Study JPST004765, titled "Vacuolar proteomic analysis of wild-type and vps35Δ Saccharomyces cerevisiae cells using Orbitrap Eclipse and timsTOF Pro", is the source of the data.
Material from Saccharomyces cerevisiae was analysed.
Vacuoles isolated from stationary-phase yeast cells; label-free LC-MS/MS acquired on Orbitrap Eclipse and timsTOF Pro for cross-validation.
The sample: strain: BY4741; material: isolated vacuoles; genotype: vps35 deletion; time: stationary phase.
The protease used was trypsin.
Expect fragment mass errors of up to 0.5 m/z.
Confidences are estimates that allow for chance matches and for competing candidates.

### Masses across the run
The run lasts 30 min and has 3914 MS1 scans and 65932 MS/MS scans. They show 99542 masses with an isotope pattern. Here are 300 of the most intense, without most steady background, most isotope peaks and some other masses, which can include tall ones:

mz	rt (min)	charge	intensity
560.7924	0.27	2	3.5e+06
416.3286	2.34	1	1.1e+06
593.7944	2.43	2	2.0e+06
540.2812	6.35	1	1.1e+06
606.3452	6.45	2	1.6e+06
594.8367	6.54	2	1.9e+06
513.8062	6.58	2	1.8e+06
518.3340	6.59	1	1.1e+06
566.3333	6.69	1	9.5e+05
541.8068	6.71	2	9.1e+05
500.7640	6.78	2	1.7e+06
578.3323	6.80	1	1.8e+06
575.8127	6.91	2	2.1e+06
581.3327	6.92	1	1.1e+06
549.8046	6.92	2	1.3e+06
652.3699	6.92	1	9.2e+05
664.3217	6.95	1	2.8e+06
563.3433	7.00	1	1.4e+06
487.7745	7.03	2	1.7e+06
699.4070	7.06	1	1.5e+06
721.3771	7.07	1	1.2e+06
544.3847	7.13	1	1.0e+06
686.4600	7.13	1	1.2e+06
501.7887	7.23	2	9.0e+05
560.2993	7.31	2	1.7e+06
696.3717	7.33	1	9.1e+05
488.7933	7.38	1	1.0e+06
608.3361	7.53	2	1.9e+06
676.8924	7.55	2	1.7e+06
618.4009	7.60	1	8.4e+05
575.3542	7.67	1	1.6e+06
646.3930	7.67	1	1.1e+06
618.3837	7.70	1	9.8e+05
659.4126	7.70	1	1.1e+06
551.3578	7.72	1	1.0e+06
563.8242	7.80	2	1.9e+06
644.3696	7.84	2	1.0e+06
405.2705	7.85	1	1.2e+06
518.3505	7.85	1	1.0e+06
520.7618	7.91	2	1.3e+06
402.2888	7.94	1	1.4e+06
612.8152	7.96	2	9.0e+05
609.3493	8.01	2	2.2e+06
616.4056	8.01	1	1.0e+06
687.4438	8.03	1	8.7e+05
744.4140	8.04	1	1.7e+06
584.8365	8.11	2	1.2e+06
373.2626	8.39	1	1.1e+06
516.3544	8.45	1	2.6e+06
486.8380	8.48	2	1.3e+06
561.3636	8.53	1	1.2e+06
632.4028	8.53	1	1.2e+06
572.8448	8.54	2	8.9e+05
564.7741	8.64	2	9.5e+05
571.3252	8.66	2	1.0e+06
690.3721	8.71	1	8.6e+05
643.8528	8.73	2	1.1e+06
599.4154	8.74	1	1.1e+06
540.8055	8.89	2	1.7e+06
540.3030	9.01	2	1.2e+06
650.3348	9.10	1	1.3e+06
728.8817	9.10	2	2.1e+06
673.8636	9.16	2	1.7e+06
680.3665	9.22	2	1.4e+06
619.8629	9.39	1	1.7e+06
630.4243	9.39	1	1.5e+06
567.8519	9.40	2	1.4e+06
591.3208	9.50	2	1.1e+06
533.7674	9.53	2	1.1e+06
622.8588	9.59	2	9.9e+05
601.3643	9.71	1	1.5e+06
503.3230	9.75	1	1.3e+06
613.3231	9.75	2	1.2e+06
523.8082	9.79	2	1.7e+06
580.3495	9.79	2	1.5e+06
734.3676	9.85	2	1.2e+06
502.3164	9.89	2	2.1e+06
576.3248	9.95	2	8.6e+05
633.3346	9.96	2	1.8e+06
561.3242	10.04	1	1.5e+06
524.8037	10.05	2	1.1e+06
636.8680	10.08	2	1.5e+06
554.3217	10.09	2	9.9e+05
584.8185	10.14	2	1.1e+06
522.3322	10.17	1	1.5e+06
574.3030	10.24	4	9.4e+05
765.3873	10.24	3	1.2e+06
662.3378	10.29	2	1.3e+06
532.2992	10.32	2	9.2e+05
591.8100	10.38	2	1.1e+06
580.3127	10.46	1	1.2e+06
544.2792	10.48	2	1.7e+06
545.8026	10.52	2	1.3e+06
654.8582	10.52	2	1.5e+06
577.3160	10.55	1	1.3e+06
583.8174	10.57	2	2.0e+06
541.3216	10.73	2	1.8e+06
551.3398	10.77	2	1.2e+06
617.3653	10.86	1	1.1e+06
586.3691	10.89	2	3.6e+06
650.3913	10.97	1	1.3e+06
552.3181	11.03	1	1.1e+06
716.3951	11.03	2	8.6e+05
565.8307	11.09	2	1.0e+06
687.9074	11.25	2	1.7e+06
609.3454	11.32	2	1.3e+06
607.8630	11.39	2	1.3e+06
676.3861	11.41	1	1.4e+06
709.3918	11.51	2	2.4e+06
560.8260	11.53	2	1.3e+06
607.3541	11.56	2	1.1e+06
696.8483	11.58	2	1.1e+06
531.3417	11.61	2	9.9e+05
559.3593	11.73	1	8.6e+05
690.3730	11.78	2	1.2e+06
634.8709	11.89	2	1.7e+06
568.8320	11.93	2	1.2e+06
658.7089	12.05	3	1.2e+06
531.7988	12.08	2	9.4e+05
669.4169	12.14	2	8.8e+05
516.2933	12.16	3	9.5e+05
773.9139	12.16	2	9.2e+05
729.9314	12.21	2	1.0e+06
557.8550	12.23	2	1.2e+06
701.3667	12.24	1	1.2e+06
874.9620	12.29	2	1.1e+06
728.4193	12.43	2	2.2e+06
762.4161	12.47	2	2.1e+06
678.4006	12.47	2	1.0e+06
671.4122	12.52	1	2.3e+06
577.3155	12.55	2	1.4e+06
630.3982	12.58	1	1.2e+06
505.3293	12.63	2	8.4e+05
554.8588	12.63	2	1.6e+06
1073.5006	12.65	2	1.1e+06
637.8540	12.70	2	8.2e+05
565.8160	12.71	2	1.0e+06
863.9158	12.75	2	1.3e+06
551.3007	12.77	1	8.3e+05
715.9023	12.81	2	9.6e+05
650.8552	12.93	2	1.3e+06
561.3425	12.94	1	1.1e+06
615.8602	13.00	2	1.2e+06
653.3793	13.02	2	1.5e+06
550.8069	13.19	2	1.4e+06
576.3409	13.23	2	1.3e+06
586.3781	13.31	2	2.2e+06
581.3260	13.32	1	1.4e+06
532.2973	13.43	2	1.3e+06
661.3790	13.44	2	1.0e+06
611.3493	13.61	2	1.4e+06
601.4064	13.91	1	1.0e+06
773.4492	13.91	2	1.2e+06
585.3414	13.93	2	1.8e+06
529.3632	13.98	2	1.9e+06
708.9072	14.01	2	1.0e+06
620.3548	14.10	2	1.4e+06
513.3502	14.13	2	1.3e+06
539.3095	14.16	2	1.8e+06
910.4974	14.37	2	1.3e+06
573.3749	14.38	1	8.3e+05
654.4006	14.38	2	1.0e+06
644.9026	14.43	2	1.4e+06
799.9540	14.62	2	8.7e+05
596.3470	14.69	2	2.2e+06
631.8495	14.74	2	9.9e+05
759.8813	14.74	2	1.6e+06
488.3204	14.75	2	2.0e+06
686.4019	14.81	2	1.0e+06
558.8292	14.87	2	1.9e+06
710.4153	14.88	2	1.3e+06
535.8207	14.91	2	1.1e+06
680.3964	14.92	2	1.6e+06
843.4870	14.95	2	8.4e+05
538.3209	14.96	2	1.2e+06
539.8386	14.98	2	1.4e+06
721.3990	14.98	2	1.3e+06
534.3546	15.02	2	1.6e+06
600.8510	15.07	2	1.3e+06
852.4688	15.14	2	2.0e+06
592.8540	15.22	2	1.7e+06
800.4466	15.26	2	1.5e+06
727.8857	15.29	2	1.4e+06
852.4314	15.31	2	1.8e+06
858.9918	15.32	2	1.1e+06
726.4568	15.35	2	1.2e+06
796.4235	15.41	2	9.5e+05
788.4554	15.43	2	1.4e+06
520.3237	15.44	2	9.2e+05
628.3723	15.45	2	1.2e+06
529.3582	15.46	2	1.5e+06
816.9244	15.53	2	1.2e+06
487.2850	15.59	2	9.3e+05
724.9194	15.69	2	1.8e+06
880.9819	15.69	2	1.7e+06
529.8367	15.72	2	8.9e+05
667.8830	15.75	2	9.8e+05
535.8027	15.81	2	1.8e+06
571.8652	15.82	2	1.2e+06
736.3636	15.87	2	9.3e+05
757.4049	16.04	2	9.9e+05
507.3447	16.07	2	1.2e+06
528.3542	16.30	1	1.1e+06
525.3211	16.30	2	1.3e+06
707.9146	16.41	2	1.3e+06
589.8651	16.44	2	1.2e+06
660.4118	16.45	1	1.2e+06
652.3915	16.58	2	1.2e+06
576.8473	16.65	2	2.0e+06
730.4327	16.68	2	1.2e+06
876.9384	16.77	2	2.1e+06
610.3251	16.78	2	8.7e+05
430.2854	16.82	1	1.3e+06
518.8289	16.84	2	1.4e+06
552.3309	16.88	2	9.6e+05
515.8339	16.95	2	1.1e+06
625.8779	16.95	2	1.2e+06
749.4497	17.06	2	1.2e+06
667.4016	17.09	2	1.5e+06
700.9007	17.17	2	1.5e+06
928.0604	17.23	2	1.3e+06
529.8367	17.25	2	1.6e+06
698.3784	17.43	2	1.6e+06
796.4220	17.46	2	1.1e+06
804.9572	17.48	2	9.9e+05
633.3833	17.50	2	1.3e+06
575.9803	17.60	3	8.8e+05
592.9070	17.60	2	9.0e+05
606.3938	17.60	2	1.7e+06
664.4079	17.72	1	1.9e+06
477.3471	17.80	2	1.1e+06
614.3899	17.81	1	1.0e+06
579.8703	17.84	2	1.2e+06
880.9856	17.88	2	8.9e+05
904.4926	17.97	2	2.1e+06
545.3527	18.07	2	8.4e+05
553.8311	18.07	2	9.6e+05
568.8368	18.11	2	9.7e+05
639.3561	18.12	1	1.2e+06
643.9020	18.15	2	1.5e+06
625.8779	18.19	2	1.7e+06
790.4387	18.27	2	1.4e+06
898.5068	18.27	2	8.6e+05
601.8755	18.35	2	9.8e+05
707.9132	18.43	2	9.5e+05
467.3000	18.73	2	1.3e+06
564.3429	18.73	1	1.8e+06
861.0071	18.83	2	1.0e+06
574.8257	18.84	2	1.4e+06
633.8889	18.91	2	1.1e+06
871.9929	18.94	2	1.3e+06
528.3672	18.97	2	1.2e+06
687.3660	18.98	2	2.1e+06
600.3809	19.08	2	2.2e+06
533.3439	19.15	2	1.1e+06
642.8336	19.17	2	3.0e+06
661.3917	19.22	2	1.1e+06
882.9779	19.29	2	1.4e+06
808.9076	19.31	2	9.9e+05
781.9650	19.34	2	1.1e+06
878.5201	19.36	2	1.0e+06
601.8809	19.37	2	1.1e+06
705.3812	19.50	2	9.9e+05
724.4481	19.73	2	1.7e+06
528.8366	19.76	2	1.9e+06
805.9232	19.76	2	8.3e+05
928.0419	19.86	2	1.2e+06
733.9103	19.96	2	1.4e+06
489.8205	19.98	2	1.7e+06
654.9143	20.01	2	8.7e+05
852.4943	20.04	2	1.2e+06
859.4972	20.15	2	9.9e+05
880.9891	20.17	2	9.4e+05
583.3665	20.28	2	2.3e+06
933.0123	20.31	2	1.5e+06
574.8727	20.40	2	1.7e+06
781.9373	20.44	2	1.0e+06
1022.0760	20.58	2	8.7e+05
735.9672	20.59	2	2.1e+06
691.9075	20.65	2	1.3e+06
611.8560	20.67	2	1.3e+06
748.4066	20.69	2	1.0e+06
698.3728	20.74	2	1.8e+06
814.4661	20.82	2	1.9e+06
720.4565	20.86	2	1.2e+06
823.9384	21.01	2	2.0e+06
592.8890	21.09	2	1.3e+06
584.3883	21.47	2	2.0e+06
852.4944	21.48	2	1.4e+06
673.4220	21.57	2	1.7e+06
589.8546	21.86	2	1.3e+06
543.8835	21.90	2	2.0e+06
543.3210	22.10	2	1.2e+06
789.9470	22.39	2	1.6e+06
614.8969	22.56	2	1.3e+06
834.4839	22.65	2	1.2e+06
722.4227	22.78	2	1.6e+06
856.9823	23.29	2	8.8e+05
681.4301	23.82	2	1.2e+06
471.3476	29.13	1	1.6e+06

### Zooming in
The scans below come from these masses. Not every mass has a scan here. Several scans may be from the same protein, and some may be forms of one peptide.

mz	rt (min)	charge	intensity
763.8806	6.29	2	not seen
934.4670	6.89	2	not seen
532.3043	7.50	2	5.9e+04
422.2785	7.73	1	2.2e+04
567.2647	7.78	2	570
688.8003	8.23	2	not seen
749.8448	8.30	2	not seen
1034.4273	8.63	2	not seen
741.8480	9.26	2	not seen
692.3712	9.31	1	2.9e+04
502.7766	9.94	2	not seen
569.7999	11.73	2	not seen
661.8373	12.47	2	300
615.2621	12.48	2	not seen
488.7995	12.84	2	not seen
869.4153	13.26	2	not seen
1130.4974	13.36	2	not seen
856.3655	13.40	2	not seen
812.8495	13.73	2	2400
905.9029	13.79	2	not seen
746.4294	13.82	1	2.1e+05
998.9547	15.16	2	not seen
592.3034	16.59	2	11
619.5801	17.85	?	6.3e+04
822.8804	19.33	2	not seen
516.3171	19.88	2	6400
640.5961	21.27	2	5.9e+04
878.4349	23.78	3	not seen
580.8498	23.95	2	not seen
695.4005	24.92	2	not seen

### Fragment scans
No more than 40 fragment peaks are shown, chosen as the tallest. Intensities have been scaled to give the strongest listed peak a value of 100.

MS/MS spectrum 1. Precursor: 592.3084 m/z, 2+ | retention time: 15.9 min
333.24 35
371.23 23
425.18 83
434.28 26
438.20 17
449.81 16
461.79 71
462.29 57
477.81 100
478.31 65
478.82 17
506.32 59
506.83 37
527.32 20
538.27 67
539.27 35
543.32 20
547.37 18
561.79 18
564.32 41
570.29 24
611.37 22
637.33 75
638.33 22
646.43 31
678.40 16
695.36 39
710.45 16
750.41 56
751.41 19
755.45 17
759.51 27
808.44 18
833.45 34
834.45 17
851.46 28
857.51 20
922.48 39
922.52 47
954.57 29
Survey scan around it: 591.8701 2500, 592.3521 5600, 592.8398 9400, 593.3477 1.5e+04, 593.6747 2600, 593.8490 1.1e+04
Possible identities: {"GDDHLVITWK": "secure"}
From: Transcription elongation factor SPT6 (SPT6, P23615)
Assigned peaks: 333.24 y2+, 425.18 b4+, 434.28 y3+, 506.32 y8++, 538.27 b5+, 547.37 y4+, 637.33 b6+, 638.33 b6+ isotope, 646.43 y5+, 750.41 b7+, 751.41 b7+ isotope, 759.51 y6+, 833.45 b8-H2O+, 834.45 b8-H2O+ isotope, 851.46 b8+

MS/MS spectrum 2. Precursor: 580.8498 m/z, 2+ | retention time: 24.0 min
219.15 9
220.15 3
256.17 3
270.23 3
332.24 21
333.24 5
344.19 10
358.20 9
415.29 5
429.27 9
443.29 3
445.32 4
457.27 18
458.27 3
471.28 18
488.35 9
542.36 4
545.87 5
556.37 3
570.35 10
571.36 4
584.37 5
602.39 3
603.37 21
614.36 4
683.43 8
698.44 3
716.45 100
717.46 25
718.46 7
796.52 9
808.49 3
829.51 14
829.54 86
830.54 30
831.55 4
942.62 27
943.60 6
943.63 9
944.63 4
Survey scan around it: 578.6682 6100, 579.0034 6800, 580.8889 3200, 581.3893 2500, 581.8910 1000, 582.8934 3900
Possible identities: {"AFIILDEVIK": "secure"}
From: V-type proton ATPase subunit D (VMA8, P32610)
Assigned peaks: 219.15 b2+, 332.24 b3+, 415.29 y7++, 445.32 b4+, 471.28 y4-NH3+, 488.35 y4+, 603.37 y5+, 698.44 y6-H2O+, 716.45 y6+, 717.46 y6+ isotope, 829.54 y7+, 830.54 y7+ isotope, 942.62 y8+, 943.60 y8+ isotope

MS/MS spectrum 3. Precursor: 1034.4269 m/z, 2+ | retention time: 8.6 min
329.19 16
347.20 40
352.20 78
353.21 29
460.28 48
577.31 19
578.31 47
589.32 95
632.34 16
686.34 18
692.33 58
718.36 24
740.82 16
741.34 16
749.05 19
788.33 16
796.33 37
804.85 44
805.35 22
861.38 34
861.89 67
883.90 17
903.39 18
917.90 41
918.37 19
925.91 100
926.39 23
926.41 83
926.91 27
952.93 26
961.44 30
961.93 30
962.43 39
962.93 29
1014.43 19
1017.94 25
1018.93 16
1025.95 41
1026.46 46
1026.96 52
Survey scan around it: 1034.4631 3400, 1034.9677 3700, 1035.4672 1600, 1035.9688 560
Possible identities: {"HDVPQDSNDNNNEELEAQ": "secure"}
From: RNA polymerase II degradation factor 1 (DEF1, P35732)
Assigned peaks: 329.19 y3-H2O+, 347.20 y3+, 352.20 b3+, 460.28 y4+, 577.31 b5+, 589.32 y5+, 692.33 b6+, 718.36 y6+, 804.85 b14++, 861.38 b15++, 925.91 b16++, 961.44 b17++

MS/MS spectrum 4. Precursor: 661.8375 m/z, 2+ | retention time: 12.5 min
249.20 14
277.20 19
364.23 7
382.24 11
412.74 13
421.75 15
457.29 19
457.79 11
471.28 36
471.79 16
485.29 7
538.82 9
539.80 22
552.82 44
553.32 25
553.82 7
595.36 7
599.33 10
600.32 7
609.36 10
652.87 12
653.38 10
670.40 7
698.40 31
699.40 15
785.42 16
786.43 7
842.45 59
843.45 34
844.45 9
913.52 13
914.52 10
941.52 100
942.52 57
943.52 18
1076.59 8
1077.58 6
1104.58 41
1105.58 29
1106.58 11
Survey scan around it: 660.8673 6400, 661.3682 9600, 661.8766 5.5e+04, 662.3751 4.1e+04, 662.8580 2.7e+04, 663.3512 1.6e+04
Possible identities: {"ARQENVSGVYLS": "secure"}
From: V-type proton ATPase subunit D (VMA8, P32610)
Assigned peaks: 364.23 y3-H2O+, 382.24 y3+, 421.75 b8++, 457.29 a4+, 471.28 b9++, 485.29 b4+, 552.82 b10++, 599.33 b5+, 609.36 b11++, 652.87 prec-H2O++, 670.40 a6+, 698.40 b6+, 699.40 b6+ isotope, 785.42 b7+, 786.43 b7+ isotope, 842.45 b8+, 843.45 b8+ isotope, 913.52 a9+, 941.52 b9+, 942.52 b9+ isotope, 1076.59 a10+, 1104.58 b10+, 1105.58 b10+ isotope

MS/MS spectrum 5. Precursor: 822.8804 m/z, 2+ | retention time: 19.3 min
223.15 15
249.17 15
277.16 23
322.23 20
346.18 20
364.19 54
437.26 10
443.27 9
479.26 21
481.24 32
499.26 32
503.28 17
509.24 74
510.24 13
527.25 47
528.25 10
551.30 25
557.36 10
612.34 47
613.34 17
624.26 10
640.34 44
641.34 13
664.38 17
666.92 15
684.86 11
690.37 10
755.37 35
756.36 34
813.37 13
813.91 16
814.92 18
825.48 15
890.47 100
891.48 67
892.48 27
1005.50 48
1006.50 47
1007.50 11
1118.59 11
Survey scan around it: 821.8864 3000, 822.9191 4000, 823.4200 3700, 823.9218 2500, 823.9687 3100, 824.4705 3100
Possible identities: {"FESYIDPEINDFR": "secure"}
From: V-type proton ATPase subunit D (VMA8, P32610)
Assigned peaks: 249.17 a2+, 277.16 b2+, 322.23 y2+, 346.18 b3-H2O+, 364.19 b3+, 437.26 y3+, 499.26 a4+, 503.28 y8++, 509.24 b4-H2O+, 510.24 b4-H2O+ isotope, 527.25 b4+, 528.25 b4+ isotope, 551.30 y4+, 612.34 a5+, 640.34 b5+, 641.34 b5+ isotope, 664.38 y5+, 684.86 y11++, 755.37 b6+, 813.91 prec-H2O++, 890.47 y7+, 891.48 y7+ isotope, 1005.50 y8+, 1118.59 y9+

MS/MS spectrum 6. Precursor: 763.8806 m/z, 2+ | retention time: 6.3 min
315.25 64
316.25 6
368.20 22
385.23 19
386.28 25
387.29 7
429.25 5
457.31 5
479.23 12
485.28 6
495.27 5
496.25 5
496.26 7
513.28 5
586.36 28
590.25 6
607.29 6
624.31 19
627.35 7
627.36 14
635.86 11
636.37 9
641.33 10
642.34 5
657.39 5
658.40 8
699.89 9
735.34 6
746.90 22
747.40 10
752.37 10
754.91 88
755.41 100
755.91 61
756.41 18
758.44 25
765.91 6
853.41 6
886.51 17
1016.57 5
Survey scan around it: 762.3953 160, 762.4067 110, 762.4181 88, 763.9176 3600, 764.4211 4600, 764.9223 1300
Possible identities: {"QQQQQQTAEAAPAK": "secure"}
From: 1-phosphatidylinositol 3-phosphate 5-kinase FAB1 (FAB1, P34756)
Assigned peaks: 315.25 y3+, 368.20 b3-NH3+, 385.23 b3+, 386.28 y4+, 387.29 y4+ isotope, 457.31 y5+, 485.28 a4+, 495.27 b4-H2O+, 496.26 b4-NH3+, 513.28 b4+, 586.36 y6+, 624.31 b5-NH3+, 635.86 y12++, 641.33 b5+, 642.34 b5+ isotope, 657.39 y7+, 699.89 y13++, 752.37 b6-NH3+, 754.91 prec-H2O++, 758.44 y8+, 853.41 b7-NH3+, 886.51 y9+

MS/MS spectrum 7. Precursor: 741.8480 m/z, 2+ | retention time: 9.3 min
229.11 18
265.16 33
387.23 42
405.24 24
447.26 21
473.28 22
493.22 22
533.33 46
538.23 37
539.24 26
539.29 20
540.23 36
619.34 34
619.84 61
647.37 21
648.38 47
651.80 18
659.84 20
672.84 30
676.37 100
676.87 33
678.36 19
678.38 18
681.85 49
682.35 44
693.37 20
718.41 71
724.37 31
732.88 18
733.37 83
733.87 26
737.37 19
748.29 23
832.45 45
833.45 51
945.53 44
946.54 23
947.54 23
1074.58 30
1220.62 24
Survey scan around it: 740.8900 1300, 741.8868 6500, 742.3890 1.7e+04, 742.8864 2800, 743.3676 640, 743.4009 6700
Possible identities: {"MNYELNANKEEK": "secure"}
From: Uncharacterized membrane protein YGR026W (YGR026W, P53217)
Assigned peaks: 229.11 b2-NH3+, 387.23 y3-H2O+, 405.24 y3+, 473.28 y8++, 533.33 y4+, 538.23 b4+, 619.34 y10++, 647.37 y5+, 676.37 y11++, 718.41 y6+, 732.88 prec-H2O++, 737.37 a6+, 748.29 b6-NH3+, 832.45 y7+, 945.53 y8+, 946.54 y8+ isotope, 1074.58 y9+, 1220.62 y10-NH3+

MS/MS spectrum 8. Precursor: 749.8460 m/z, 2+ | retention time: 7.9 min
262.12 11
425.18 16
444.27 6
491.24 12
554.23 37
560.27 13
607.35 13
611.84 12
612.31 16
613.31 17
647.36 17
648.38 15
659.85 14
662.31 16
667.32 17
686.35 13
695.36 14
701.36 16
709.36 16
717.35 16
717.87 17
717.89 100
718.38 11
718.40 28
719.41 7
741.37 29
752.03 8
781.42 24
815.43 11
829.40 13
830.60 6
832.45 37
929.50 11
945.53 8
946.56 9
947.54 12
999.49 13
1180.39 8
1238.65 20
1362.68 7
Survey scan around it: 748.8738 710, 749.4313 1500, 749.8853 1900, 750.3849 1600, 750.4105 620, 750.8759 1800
Against scan 7, this peptide measures about 16.00 Da heavier. Recurring here: that scan's y5+, y6+, y7+ and y8+. Moved by the same mass: scan 7's b4+ to 554.23.
Possible identities: {"M[Oxidation]NYELNANKEEK": "secure"}
From: Uncharacterized membrane protein YGR026W (YGR026W, P53217)
Assigned peaks: 262.12 b2+, 425.18 b3+, 554.23 b4+, 612.31 b10++, 647.36 y5+, 667.32 b5+, 701.36 y6-NH3+, 718.40 y6+, 719.41 y6+ isotope, 781.42 b6+, 815.43 y7-NH3+, 832.45 y7+, 945.53 y8+

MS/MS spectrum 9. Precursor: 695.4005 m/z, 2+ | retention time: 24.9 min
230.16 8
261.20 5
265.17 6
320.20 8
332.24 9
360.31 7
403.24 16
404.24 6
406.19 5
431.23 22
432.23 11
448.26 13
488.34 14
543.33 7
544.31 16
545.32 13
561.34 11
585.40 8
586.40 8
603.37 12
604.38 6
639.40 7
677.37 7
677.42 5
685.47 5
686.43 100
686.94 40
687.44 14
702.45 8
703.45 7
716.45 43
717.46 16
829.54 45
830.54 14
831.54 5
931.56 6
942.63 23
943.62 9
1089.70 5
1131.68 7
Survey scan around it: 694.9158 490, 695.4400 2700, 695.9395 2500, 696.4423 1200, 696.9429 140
Against scan 2, the neutral mass is about 229.10 Da heavier. Shared peaks include that scan's y4+, y5+, y6+, y7+ and y8+. Shifted by that mass: scan 2's b2+ to 448.26 (b4+ here), b3+ to 561.34 (b5+ here).
Possible identities: {"QTAFIILDEVIK": "secure"}
From: V-type proton ATPase subunit D (VMA8, P32610)
Assigned peaks: 230.16 b2+, 431.23 b4-NH3+, 448.26 b4+, 488.34 y4+, 543.33 b5-H2O+, 544.31 b5-NH3+, 561.34 b5+, 585.40 y5-H2O+, 586.40 y5-NH3+, 603.37 y5+, 686.43 prec-H2O++, 716.45 y6+, 717.46 y6+ isotope, 829.54 y7+, 830.54 y7+ isotope, 942.63 y8+, 943.62 y8+ isotope, 1089.70 y9+

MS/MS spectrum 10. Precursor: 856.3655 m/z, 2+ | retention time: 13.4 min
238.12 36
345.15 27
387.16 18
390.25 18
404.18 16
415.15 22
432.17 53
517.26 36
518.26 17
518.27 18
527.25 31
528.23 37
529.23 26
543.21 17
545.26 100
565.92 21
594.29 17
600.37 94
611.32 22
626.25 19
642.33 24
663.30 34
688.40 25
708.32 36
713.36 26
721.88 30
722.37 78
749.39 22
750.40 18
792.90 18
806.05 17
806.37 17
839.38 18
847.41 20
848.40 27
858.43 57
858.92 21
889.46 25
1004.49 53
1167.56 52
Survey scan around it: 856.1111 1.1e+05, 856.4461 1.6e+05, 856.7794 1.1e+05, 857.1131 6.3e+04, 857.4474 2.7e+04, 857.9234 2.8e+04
Possible identities: {"SDDNLYDDSSPLQDK": "probable"}
From: 1-phosphatidylinositol 3-phosphate 5-kinase FAB1 (FAB1, P34756)
Assigned peaks: 390.25 y3+, 404.18 a4+, 415.15 b4-NH3+, 432.17 b4+, 517.26 a5+, 527.25 b5-H2O+, 528.23 b5-NH3+, 545.26 b5+, 600.37 y5+, 708.32 b6+, 806.37 b7-NH3+, 847.41 prec-H2O++, 889.46 y8+, 1004.49 y9+, 1167.56 y10+

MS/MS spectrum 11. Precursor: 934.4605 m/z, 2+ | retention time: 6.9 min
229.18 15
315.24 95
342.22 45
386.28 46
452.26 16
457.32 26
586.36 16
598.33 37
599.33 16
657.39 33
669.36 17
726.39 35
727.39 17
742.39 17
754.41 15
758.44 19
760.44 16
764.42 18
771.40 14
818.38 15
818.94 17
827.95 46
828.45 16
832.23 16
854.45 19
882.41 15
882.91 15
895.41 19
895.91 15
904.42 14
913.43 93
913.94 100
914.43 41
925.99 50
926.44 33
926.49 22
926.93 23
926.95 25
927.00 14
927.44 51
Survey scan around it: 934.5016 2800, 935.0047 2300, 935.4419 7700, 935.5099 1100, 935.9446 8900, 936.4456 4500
Relative to scan 6, the neutral mass is about 341.16 Da heavier. The peaks in common include that scan's y3+, y4+, y5+, y6+, y7+ and y8+. Moved by the same mass: that scan's b3+ to 726.39 (b6+ here), b4+ to 854.45 (b7+ here).
Possible identities: {"NVQQQQQQQTAEAAPAK": "secure"}
From: 1-phosphatidylinositol 3-phosphate 5-kinase FAB1 (FAB1, P34756)
Assigned peaks: 315.24 y3+, 342.22 b3+, 386.28 y4+, 452.26 b4-H2O+, 457.32 y5+, 586.36 y6+, 598.33 b5+, 599.33 b5+ isotope, 657.39 y7+, 726.39 b6+, 727.39 b6+ isotope, 758.44 y8+, 827.95 y15++, 854.45 b7+, 926.44 prec-NH3++

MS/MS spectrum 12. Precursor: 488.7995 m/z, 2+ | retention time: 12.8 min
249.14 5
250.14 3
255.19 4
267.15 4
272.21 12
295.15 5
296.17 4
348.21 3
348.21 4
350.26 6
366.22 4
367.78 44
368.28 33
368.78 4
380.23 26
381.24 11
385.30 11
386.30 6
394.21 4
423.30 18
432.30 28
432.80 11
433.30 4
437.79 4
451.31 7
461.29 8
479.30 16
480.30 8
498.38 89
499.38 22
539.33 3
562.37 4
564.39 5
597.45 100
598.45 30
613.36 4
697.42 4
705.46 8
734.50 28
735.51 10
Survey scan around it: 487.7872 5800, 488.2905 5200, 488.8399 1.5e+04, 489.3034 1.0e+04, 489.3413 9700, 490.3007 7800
Possible identities: {"IEHVIIPR": "secure"}
From: V-type proton ATPase subunit D (VMA8, P32610)
Assigned peaks: 255.19 y2-NH3+, 272.21 y2+, 367.78 y6++, 380.23 b3+, 385.30 y3+, 423.30 y7-H2O++, 432.30 y7++, 451.31 a4+, 461.29 b4-H2O+, 479.30 b4+, 498.38 y4+, 499.38 y4+ isotope, 564.39 a5+, 597.45 y5+, 598.45 y5+ isotope, 705.46 b6+, 734.50 y6+, 735.51 y6+ isotope

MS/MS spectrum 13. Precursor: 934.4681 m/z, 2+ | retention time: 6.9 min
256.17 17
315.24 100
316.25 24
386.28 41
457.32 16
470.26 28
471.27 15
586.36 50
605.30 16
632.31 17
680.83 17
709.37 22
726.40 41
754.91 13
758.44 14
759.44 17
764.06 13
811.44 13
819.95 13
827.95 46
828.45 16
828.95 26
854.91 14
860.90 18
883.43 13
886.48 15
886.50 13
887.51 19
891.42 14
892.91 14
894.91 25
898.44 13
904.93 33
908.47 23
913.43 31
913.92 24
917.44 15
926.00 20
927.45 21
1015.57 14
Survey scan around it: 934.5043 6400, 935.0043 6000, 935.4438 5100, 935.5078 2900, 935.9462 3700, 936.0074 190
Same precursor as scan 11 and at about the same time. The peaks in common include scan 11's b6+, y3+, y4+, y5+, y6+, y8+ and y15++.
Possible identities: {"NVQQQQQQQTAEAAPAK": "secure"}
From: 1-phosphatidylinositol 3-phosphate 5-kinase FAB1 (FAB1, P34756)
Assigned peaks: 315.24 y3+, 386.28 y4+, 457.32 y5+, 470.26 b4+, 586.36 y6+, 709.37 b6-NH3+, 726.40 b6+, 758.44 y8+, 764.06 y14++, 827.95 y15++, 886.48 y9+

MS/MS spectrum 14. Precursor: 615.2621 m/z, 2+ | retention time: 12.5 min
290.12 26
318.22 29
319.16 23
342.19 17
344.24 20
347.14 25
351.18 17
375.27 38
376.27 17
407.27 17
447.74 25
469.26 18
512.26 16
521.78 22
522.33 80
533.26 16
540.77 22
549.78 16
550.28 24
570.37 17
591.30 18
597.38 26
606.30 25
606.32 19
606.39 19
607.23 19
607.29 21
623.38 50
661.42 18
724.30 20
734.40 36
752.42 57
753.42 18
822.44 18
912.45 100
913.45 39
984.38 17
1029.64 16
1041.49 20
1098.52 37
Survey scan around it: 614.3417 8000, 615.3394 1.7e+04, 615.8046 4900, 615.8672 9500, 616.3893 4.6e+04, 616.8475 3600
Possible identities: {"MGEC[Carbamidomethyl]ETFEVK": "secure"}
From: 1-phosphatidylinositol 3-phosphate 5-kinase FAB1 (FAB1, P34756)
Assigned peaks: 290.12 a3+, 318.22 b3+, 375.27 y3+, 522.33 y4+, 549.78 y9++, 623.38 y5+, 752.42 y6+, 753.42 y6+ isotope, 912.45 y7+, 913.45 y7+ isotope, 984.38 b8+, 1041.49 y8+, 1098.52 y9+

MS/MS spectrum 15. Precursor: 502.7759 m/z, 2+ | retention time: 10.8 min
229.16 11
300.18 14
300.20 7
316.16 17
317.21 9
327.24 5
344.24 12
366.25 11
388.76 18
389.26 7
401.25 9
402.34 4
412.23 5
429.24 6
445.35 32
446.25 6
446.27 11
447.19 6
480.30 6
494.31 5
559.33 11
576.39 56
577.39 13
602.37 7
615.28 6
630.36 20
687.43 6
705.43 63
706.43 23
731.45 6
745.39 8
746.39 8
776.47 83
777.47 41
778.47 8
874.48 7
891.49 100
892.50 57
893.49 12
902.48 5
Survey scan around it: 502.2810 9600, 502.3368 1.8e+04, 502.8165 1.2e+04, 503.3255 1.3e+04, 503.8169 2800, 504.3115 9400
Possible identities: {"LDAEMK[Carbamidomethyl]LK": "uncertain", "LDAEMKLK[Carbamidomethyl]": "outside chance"}
From: V-type proton ATPase subunit D (VMA8, P32610), if the peptide is right
Assigned peaks for the leading candidate: 229.16 b2+, 300.18 b3+, 344.24 y5-H2O++, 388.76 y6++, 401.25 a4+, 412.23 b4-NH3+, 429.24 b4+, 445.35 y3+, 559.33 y4-NH3+, 576.39 y4+, 577.39 y4+ isotope, 687.43 y5-H2O+, 705.43 y5+, 706.43 y5+ isotope, 745.39 b6+, 776.47 y6+, 777.47 y6+ isotope, 874.48 y7-NH3+, 891.49 y7+, 892.50 y7+ isotope

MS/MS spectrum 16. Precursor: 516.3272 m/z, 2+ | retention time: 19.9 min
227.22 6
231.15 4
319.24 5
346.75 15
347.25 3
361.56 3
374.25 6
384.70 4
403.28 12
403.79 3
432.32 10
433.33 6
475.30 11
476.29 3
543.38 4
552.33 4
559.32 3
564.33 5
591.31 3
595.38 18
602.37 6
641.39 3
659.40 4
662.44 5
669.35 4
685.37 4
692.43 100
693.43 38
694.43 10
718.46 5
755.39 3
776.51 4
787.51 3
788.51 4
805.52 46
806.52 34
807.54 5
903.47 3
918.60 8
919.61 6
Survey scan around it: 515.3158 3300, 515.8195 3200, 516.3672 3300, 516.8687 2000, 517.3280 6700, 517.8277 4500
Possible identities: {"IILPYITAK": "secure"}
From: Peroxisome assembly protein 12 (PEX12, Q04370)
Assigned peaks: 227.22 b2+, 319.24 y3+, 346.75 y6++, 403.28 y7++, 432.32 y4+, 595.38 y5+, 692.43 y6+, 693.43 y6+ isotope, 787.51 y7-H2O+, 788.51 y7-NH3+, 805.52 y7+, 918.60 y8+

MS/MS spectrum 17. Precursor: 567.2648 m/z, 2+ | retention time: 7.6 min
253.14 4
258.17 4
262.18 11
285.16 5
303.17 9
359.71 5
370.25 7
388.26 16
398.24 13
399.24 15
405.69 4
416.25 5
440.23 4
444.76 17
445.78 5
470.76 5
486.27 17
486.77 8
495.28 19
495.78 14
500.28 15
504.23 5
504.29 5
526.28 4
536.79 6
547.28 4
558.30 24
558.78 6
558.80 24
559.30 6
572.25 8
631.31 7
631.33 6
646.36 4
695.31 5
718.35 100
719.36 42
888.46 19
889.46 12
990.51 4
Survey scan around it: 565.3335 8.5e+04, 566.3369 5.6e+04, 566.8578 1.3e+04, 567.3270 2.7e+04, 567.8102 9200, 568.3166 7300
Possible identities: {"SGTGISMTHDK": "secure"}
From: 1-phosphatidylinositol 3-phosphate 5-kinase FAB1 (FAB1, P34756)
Assigned peaks: 262.18 y2+, 285.16 b4-H2O+, 303.17 b4+, 359.71 y6++, 388.26 a5+, 398.24 b5-H2O+, 399.24 y3+, 416.25 b5+, 444.76 y8++, 486.27 y9-H2O++ or b6-NH3+, 495.28 y9++, 500.28 y4+, 558.30 prec-H2O++, 631.31 y5+, 718.35 y6+, 719.36 y6+ isotope, 888.46 y8+, 889.46 y8+ isotope

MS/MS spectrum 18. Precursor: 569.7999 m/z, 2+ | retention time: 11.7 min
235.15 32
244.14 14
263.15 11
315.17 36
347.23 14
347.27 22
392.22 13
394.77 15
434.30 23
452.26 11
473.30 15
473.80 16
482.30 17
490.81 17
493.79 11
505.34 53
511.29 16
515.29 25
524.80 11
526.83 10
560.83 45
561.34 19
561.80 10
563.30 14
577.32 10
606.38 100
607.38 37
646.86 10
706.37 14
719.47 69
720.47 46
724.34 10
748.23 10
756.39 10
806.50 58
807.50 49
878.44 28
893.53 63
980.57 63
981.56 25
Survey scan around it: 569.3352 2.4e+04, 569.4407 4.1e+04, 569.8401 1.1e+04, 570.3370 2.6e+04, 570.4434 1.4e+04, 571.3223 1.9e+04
Possible identities: {"SASSSLTASLSK": "secure"}
From: 1-phosphatidylinositol 3-phosphate 5-kinase FAB1 (FAB1, P34756)
Assigned peaks: 315.17 b4-H2O+, 347.27 y3+, 392.22 a5+, 434.30 y4+, 490.81 y10++, 505.34 y5+, 515.29 b6-H2O+, 560.83 prec-H2O++, 606.38 y6+, 607.38 y6+ isotope, 719.47 y7+, 806.50 y8+, 893.53 y9+, 980.57 y10+, 981.56 y10+ isotope

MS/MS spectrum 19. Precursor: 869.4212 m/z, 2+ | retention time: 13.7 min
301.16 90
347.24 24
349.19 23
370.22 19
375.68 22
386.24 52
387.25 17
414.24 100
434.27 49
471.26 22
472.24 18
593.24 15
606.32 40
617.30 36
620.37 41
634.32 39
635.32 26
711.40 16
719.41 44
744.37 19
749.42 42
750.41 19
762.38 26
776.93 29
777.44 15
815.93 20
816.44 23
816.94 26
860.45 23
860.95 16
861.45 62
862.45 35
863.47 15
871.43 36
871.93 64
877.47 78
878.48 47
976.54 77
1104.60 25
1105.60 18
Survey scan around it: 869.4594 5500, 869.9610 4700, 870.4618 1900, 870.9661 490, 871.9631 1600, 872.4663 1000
Possible identities: {"GENIGYQVQESVSTAR": "secure"}
From: V-type proton ATPase subunit D (VMA8, P32610)
Assigned peaks: 301.16 b3+, 347.24 y3+, 386.24 a4+, 414.24 b4+, 434.27 y4+, 471.26 b5+, 606.32 a6+, 617.30 b6-NH3+, 620.37 y6+, 634.32 b6+, 719.41 y13++, 744.37 b7-H2O+, 749.42 y7+, 750.41 y7+ isotope, 762.38 b7+, 861.45 b8+, 862.45 b8+ isotope, 877.47 y8+, 878.48 y8+ isotope, 976.54 y9+, 1104.60 y10+, 1105.60 y10+ isotope

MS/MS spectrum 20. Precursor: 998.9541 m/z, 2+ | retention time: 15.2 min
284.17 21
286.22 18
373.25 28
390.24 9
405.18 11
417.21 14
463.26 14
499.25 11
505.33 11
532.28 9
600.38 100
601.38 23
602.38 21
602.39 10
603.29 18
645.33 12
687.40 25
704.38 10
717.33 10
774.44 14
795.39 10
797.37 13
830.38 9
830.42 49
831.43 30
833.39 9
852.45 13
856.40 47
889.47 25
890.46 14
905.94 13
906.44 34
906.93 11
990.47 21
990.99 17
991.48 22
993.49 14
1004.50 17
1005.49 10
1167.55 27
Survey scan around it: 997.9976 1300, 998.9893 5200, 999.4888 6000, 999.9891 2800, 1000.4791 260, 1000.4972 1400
Compared with scan 10, the neutral mass is about 285.18 Da heavier. The peaks in common include scan 10's y3+, y5+, y8+, y9+ and y10+. Moved by the same mass: that scan's b4+ to 717.33 (b7+ here), b5+ to 830.42 (b8+ here), b6+ to 993.49 (b9+ here).
Possible identities: {"SVVSDDNLYDDSSPLQDK": "secure"}
From: 1-phosphatidylinositol 3-phosphate 5-kinase FAB1 (FAB1, P34756)
Assigned peaks: 286.22 b3+, 373.25 b4+, 390.24 y3+, 600.38 y5+, 601.38 y5+ isotope, 603.29 b6+, 687.40 y6+, 717.33 b7+, 774.44 y7+, 830.42 b8+, 831.43 b8+ isotope, 856.40 y15++, 889.47 y8+, 890.46 y8+ isotope, 905.94 y16++, 993.49 b9+, 1004.50 y9+, 1005.49 y9+ isotope, 1167.55 y10+

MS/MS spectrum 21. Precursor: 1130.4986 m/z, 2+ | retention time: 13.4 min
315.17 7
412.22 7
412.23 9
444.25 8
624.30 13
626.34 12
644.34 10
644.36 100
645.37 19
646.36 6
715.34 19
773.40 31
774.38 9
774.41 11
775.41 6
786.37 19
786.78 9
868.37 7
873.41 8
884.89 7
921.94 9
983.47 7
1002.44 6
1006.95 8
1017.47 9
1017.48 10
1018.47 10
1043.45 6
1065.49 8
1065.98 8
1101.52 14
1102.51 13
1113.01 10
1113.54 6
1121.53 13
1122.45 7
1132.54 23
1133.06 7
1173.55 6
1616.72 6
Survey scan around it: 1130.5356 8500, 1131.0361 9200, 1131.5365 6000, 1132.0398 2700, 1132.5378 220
Possible identities: {"DRAEQDASEVAADEEPQGETL": "probable"}
From: V-type proton ATPase subunit D (VMA8, P32610)
Assigned peaks: 315.17 a3+, 444.25 a4+, 626.34 y6-H2O+, 644.36 y6+, 645.37 y6+ isotope, 715.34 b6+, 773.40 y7+, 774.38 y7+ isotope, 786.37 b7+, 873.41 b8+, 1002.44 b9+, 1017.48 y9+, 1101.52 b10+, 1121.53 prec-H2O++, 1616.72 b15+

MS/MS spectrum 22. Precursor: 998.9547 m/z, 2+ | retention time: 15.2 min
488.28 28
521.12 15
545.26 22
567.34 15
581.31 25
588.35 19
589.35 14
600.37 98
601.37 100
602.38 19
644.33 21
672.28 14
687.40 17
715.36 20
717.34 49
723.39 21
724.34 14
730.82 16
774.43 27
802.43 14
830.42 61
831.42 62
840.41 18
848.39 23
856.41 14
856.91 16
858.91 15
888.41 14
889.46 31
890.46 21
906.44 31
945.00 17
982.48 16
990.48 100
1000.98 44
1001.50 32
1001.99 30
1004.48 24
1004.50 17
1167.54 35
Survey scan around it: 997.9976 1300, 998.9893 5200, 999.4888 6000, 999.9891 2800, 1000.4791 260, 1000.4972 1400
Same precursor as scan 20 and at about the same time. Recurring here: that scan's b8+, y5+, y6+, y7+, y8+, y9+, y10+ and y15++.
Possible identities: {"SVVSDDNLYDDSSPLQDK": "secure"}
From: 1-phosphatidylinositol 3-phosphate 5-kinase FAB1 (FAB1, P34756)
Assigned peaks: 488.28 b5+, 600.37 y5+, 687.40 y6+, 717.34 b7+, 774.43 y7+, 802.43 a8+, 830.42 b8+, 856.41 y15++, 889.46 y8+, 890.46 y8+ isotope, 1004.48 y9+, 1167.54 y10+

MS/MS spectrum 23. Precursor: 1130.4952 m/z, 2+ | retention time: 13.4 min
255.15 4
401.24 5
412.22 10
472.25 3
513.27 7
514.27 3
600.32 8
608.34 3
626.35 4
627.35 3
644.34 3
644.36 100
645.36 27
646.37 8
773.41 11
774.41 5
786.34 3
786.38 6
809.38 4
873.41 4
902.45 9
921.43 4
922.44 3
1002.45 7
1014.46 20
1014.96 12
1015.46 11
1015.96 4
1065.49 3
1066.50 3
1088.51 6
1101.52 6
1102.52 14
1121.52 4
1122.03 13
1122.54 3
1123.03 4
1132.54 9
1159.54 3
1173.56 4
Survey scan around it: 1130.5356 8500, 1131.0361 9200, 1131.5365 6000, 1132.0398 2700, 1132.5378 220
The same precursor as scan 21 and at about the same time. Recurring here: that scan's b7+, b8+, b9+, b10+, y6+ and y7+.
Possible identities: {"DRAEQDASEVAADEEPQGETL": "secure"}
From: V-type proton ATPase subunit D (VMA8, P32610)
Assigned peaks: 255.15 b2-NH3+, 401.24 y4-H2O+, 472.25 b4+, 600.32 b5+, 626.35 y6-H2O+, 644.36 y6+, 645.36 y6+ isotope, 773.41 y7+, 774.41 y7+ isotope, 786.38 b7+, 873.41 b8+, 902.45 y8+, 1002.45 b9+, 1014.46 b19++, 1088.51 y10+, 1101.52 b10+, 1121.52 prec-H2O++, 1159.54 y11+

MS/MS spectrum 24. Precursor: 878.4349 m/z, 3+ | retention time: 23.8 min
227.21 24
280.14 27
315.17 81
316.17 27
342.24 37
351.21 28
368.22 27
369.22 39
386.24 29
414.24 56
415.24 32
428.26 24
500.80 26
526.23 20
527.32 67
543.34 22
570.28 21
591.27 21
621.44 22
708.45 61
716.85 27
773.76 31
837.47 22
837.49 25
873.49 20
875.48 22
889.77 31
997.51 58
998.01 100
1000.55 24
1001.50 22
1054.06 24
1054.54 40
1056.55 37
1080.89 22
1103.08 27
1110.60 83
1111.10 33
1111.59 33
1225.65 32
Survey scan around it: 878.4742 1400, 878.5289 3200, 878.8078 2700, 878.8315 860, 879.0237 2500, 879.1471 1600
Possible identities: {"ANEVLLDENMVEYIYESPIHVR": "probable"}
From: 1-phosphatidylinositol 3-phosphate 5-kinase FAB1 (FAB1, P34756)
Assigned peaks: 315.17 b3+, 386.24 a4+, 414.24 b4+, 500.80 y8++, 527.32 b5+, 621.44 y5+, 708.45 y6+, 773.76 y19+++, 837.49 y7+, 875.48 y14++, 997.51 y16++, 1000.55 y8+, 1054.06 y17++, 1103.08 b19-H2O++, 1110.60 y18++

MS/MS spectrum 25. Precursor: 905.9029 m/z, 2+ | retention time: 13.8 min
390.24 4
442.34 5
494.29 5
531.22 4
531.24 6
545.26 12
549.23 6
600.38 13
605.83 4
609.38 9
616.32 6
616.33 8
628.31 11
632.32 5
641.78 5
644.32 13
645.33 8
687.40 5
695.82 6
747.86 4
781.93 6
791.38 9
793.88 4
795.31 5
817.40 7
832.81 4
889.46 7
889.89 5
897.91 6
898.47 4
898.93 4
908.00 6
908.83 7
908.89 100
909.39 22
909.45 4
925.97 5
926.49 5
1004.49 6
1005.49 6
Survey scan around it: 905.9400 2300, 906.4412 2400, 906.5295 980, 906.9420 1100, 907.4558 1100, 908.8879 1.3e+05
Compared with scan 10, this peptide measures about 99.07 Da heavier. The peaks in common include scan 10's y3+, y5+, y8+ and y9+. Shifted by that mass: that scan's b4+ to 531.24 (b5+ here), b5+ to 644.32 (b6+ here).
Possible identities: {"VSDDNLYDDSSPLQDK": "probable"}
From: 1-phosphatidylinositol 3-phosphate 5-kinase FAB1 (FAB1, P34756)
Assigned peaks: 390.24 y3+, 531.24 b5+, 600.38 y5+, 616.33 a6+, 644.32 b6+, 687.40 y6+, 889.46 y8+, 1004.49 y9+

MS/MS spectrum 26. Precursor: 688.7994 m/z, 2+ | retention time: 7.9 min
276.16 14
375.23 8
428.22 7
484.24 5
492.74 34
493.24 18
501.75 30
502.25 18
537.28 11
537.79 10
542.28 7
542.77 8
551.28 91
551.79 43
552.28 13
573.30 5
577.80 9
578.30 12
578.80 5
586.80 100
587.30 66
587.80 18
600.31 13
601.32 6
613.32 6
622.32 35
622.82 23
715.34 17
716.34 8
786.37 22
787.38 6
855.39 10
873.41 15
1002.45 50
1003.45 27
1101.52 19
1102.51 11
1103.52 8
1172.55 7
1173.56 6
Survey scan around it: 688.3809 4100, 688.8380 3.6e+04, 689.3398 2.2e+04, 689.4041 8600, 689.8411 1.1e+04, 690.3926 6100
Against scan 23, the neutral mass is about 883.39 Da lighter. Shared peaks include scan 23's b5+, b7+, b8+, b9+ and b10+. Shifted by that mass: that scan's y11+ to 276.16 (y3+ here).
Possible identities: {"DRAEQDASEVAAD": "secure"}
From: V-type proton ATPase subunit D (VMA8, P32610)
Assigned peaks: 276.16 y3+, 375.23 y4+, 428.22 b8-H2O++, 501.75 b9++, 542.28 b10-H2O++, 551.28 b10++, 573.30 y6-H2O+, 586.80 b11++, 600.31 b5+, 601.32 b5+ isotope, 613.32 b12-H2O++, 622.32 b12++ or y12-H2O++, 715.34 b6+, 716.34 b6+ isotope, 786.37 b7+, 787.38 b7+ isotope, 855.39 b8-H2O+, 873.41 b8+, 1002.45 b9+, 1003.45 b9+ isotope, 1101.52 b10+, 1102.51 b10+ isotope, 1172.55 b11+, 1173.56 b11+ isotope

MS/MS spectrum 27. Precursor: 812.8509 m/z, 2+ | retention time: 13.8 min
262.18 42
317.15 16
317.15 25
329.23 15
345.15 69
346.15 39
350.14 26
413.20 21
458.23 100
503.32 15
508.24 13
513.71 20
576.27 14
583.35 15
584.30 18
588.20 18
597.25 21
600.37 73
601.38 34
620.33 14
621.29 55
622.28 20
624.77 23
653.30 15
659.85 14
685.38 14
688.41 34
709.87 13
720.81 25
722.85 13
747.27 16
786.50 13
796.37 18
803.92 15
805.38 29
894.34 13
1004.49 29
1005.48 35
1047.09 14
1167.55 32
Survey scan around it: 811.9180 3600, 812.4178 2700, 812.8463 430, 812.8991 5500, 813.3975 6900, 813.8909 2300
Compared with scan 10, this peptide measures about 87.03 Da lighter. Shared peaks include that scan's y5+, y9+ and y10+. Moved by the same mass: that scan's b4+ to 345.15 (b3+ here), b5+ to 458.23 (b4+ here), b6+ to 621.29 (b5+ here).
Possible identities: {"DDNLYDDSSPLQDK": "favoured"}
From: 1-phosphatidylinositol 3-phosphate 5-kinase FAB1 (FAB1, P34756), if the peptide is right
Assigned peaks: 262.18 y2+, 317.15 a3+, 345.15 b3+, 458.23 b4+, 503.32 y4+, 583.35 y5-NH3+, 584.30 y10++, 600.37 y5+, 601.38 y5+ isotope, 621.29 b5+, 622.28 b5+ isotope, 803.92 prec-H2O++, 1004.49 y9+, 1167.55 y10+

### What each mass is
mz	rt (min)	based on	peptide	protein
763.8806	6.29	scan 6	QQQQQQTAEAAPAK	FAB1
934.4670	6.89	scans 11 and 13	NVQQQQQQQTAEAAPAK	FAB1
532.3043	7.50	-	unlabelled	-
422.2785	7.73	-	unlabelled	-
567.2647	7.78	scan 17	SGTGISMTHDK	FAB1
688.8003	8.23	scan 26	DRAEQDASEVAAD	VMA8
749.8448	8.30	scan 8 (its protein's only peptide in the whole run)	M[Oxidation]NYELNANKEEK	YGR026W (rests on one peptide)
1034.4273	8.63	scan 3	HDVPQDSNDNNNEELEAQ	DEF1
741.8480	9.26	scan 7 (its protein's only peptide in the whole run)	MNYELNANKEEK	YGR026W (rests on one peptide)
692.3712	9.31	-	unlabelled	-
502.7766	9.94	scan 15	LDAEMK[Carbamidomethyl]LK (uncertain)	VMA8, if the peptide is right
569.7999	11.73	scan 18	SASSSLTASLSK	FAB1
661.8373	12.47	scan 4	ARQENVSGVYLS	VMA8
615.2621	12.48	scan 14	MGEC[Carbamidomethyl]ETFEVK	FAB1
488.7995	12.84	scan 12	IEHVIIPR	VMA8
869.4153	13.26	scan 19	GENIGYQVQESVSTAR	VMA8
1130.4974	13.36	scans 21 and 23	DRAEQDASEVAADEEPQGETL	VMA8
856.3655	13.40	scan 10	SDDNLYDDSSPLQDK	FAB1
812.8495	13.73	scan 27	DDNLYDDSSPLQDK (uncertain)	FAB1, if the peptide is right
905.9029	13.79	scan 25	VSDDNLYDDSSPLQDK	FAB1
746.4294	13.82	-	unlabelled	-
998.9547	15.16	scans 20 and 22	SVVSDDNLYDDSSPLQDK	FAB1
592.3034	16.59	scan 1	GDDHLVITWK	SPT6
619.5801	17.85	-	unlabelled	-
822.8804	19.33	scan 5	FESYIDPEINDFR	VMA8
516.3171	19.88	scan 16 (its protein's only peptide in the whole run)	IILPYITAK	PEX12 (rests on one peptide)
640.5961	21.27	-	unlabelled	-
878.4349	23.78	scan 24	ANEVLLDENMVEYIYESPIHVR	FAB1
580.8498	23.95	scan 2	AFIILDEVIK	VMA8
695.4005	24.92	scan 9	QTAFIILDEVIK	VMA8

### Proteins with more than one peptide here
- Scans 2, 4, 5, 9, 12, 19, 21, 23 and 26: 8 peptides of V-type proton ATPase subunit D (VMA8, P32610). These scans cover residues 76-91, 96-107, 109-121, 153-164, 173-180 and 226-246 of its 256 residues. Scan 15 may belong here too.
- Scans 6, 10, 11, 13, 14, 17, 18, 20, 22, 24 and 25: 9 peptides of 1-phosphatidylinositol 3-phosphate 5-kinase FAB1 (FAB1, P34756). These scans cover residues 200-211, 717-734, 984-993, 1606-1616, 1889-1905 and 2150-2171 of its 2278 residues. Scan 27 may belong here too.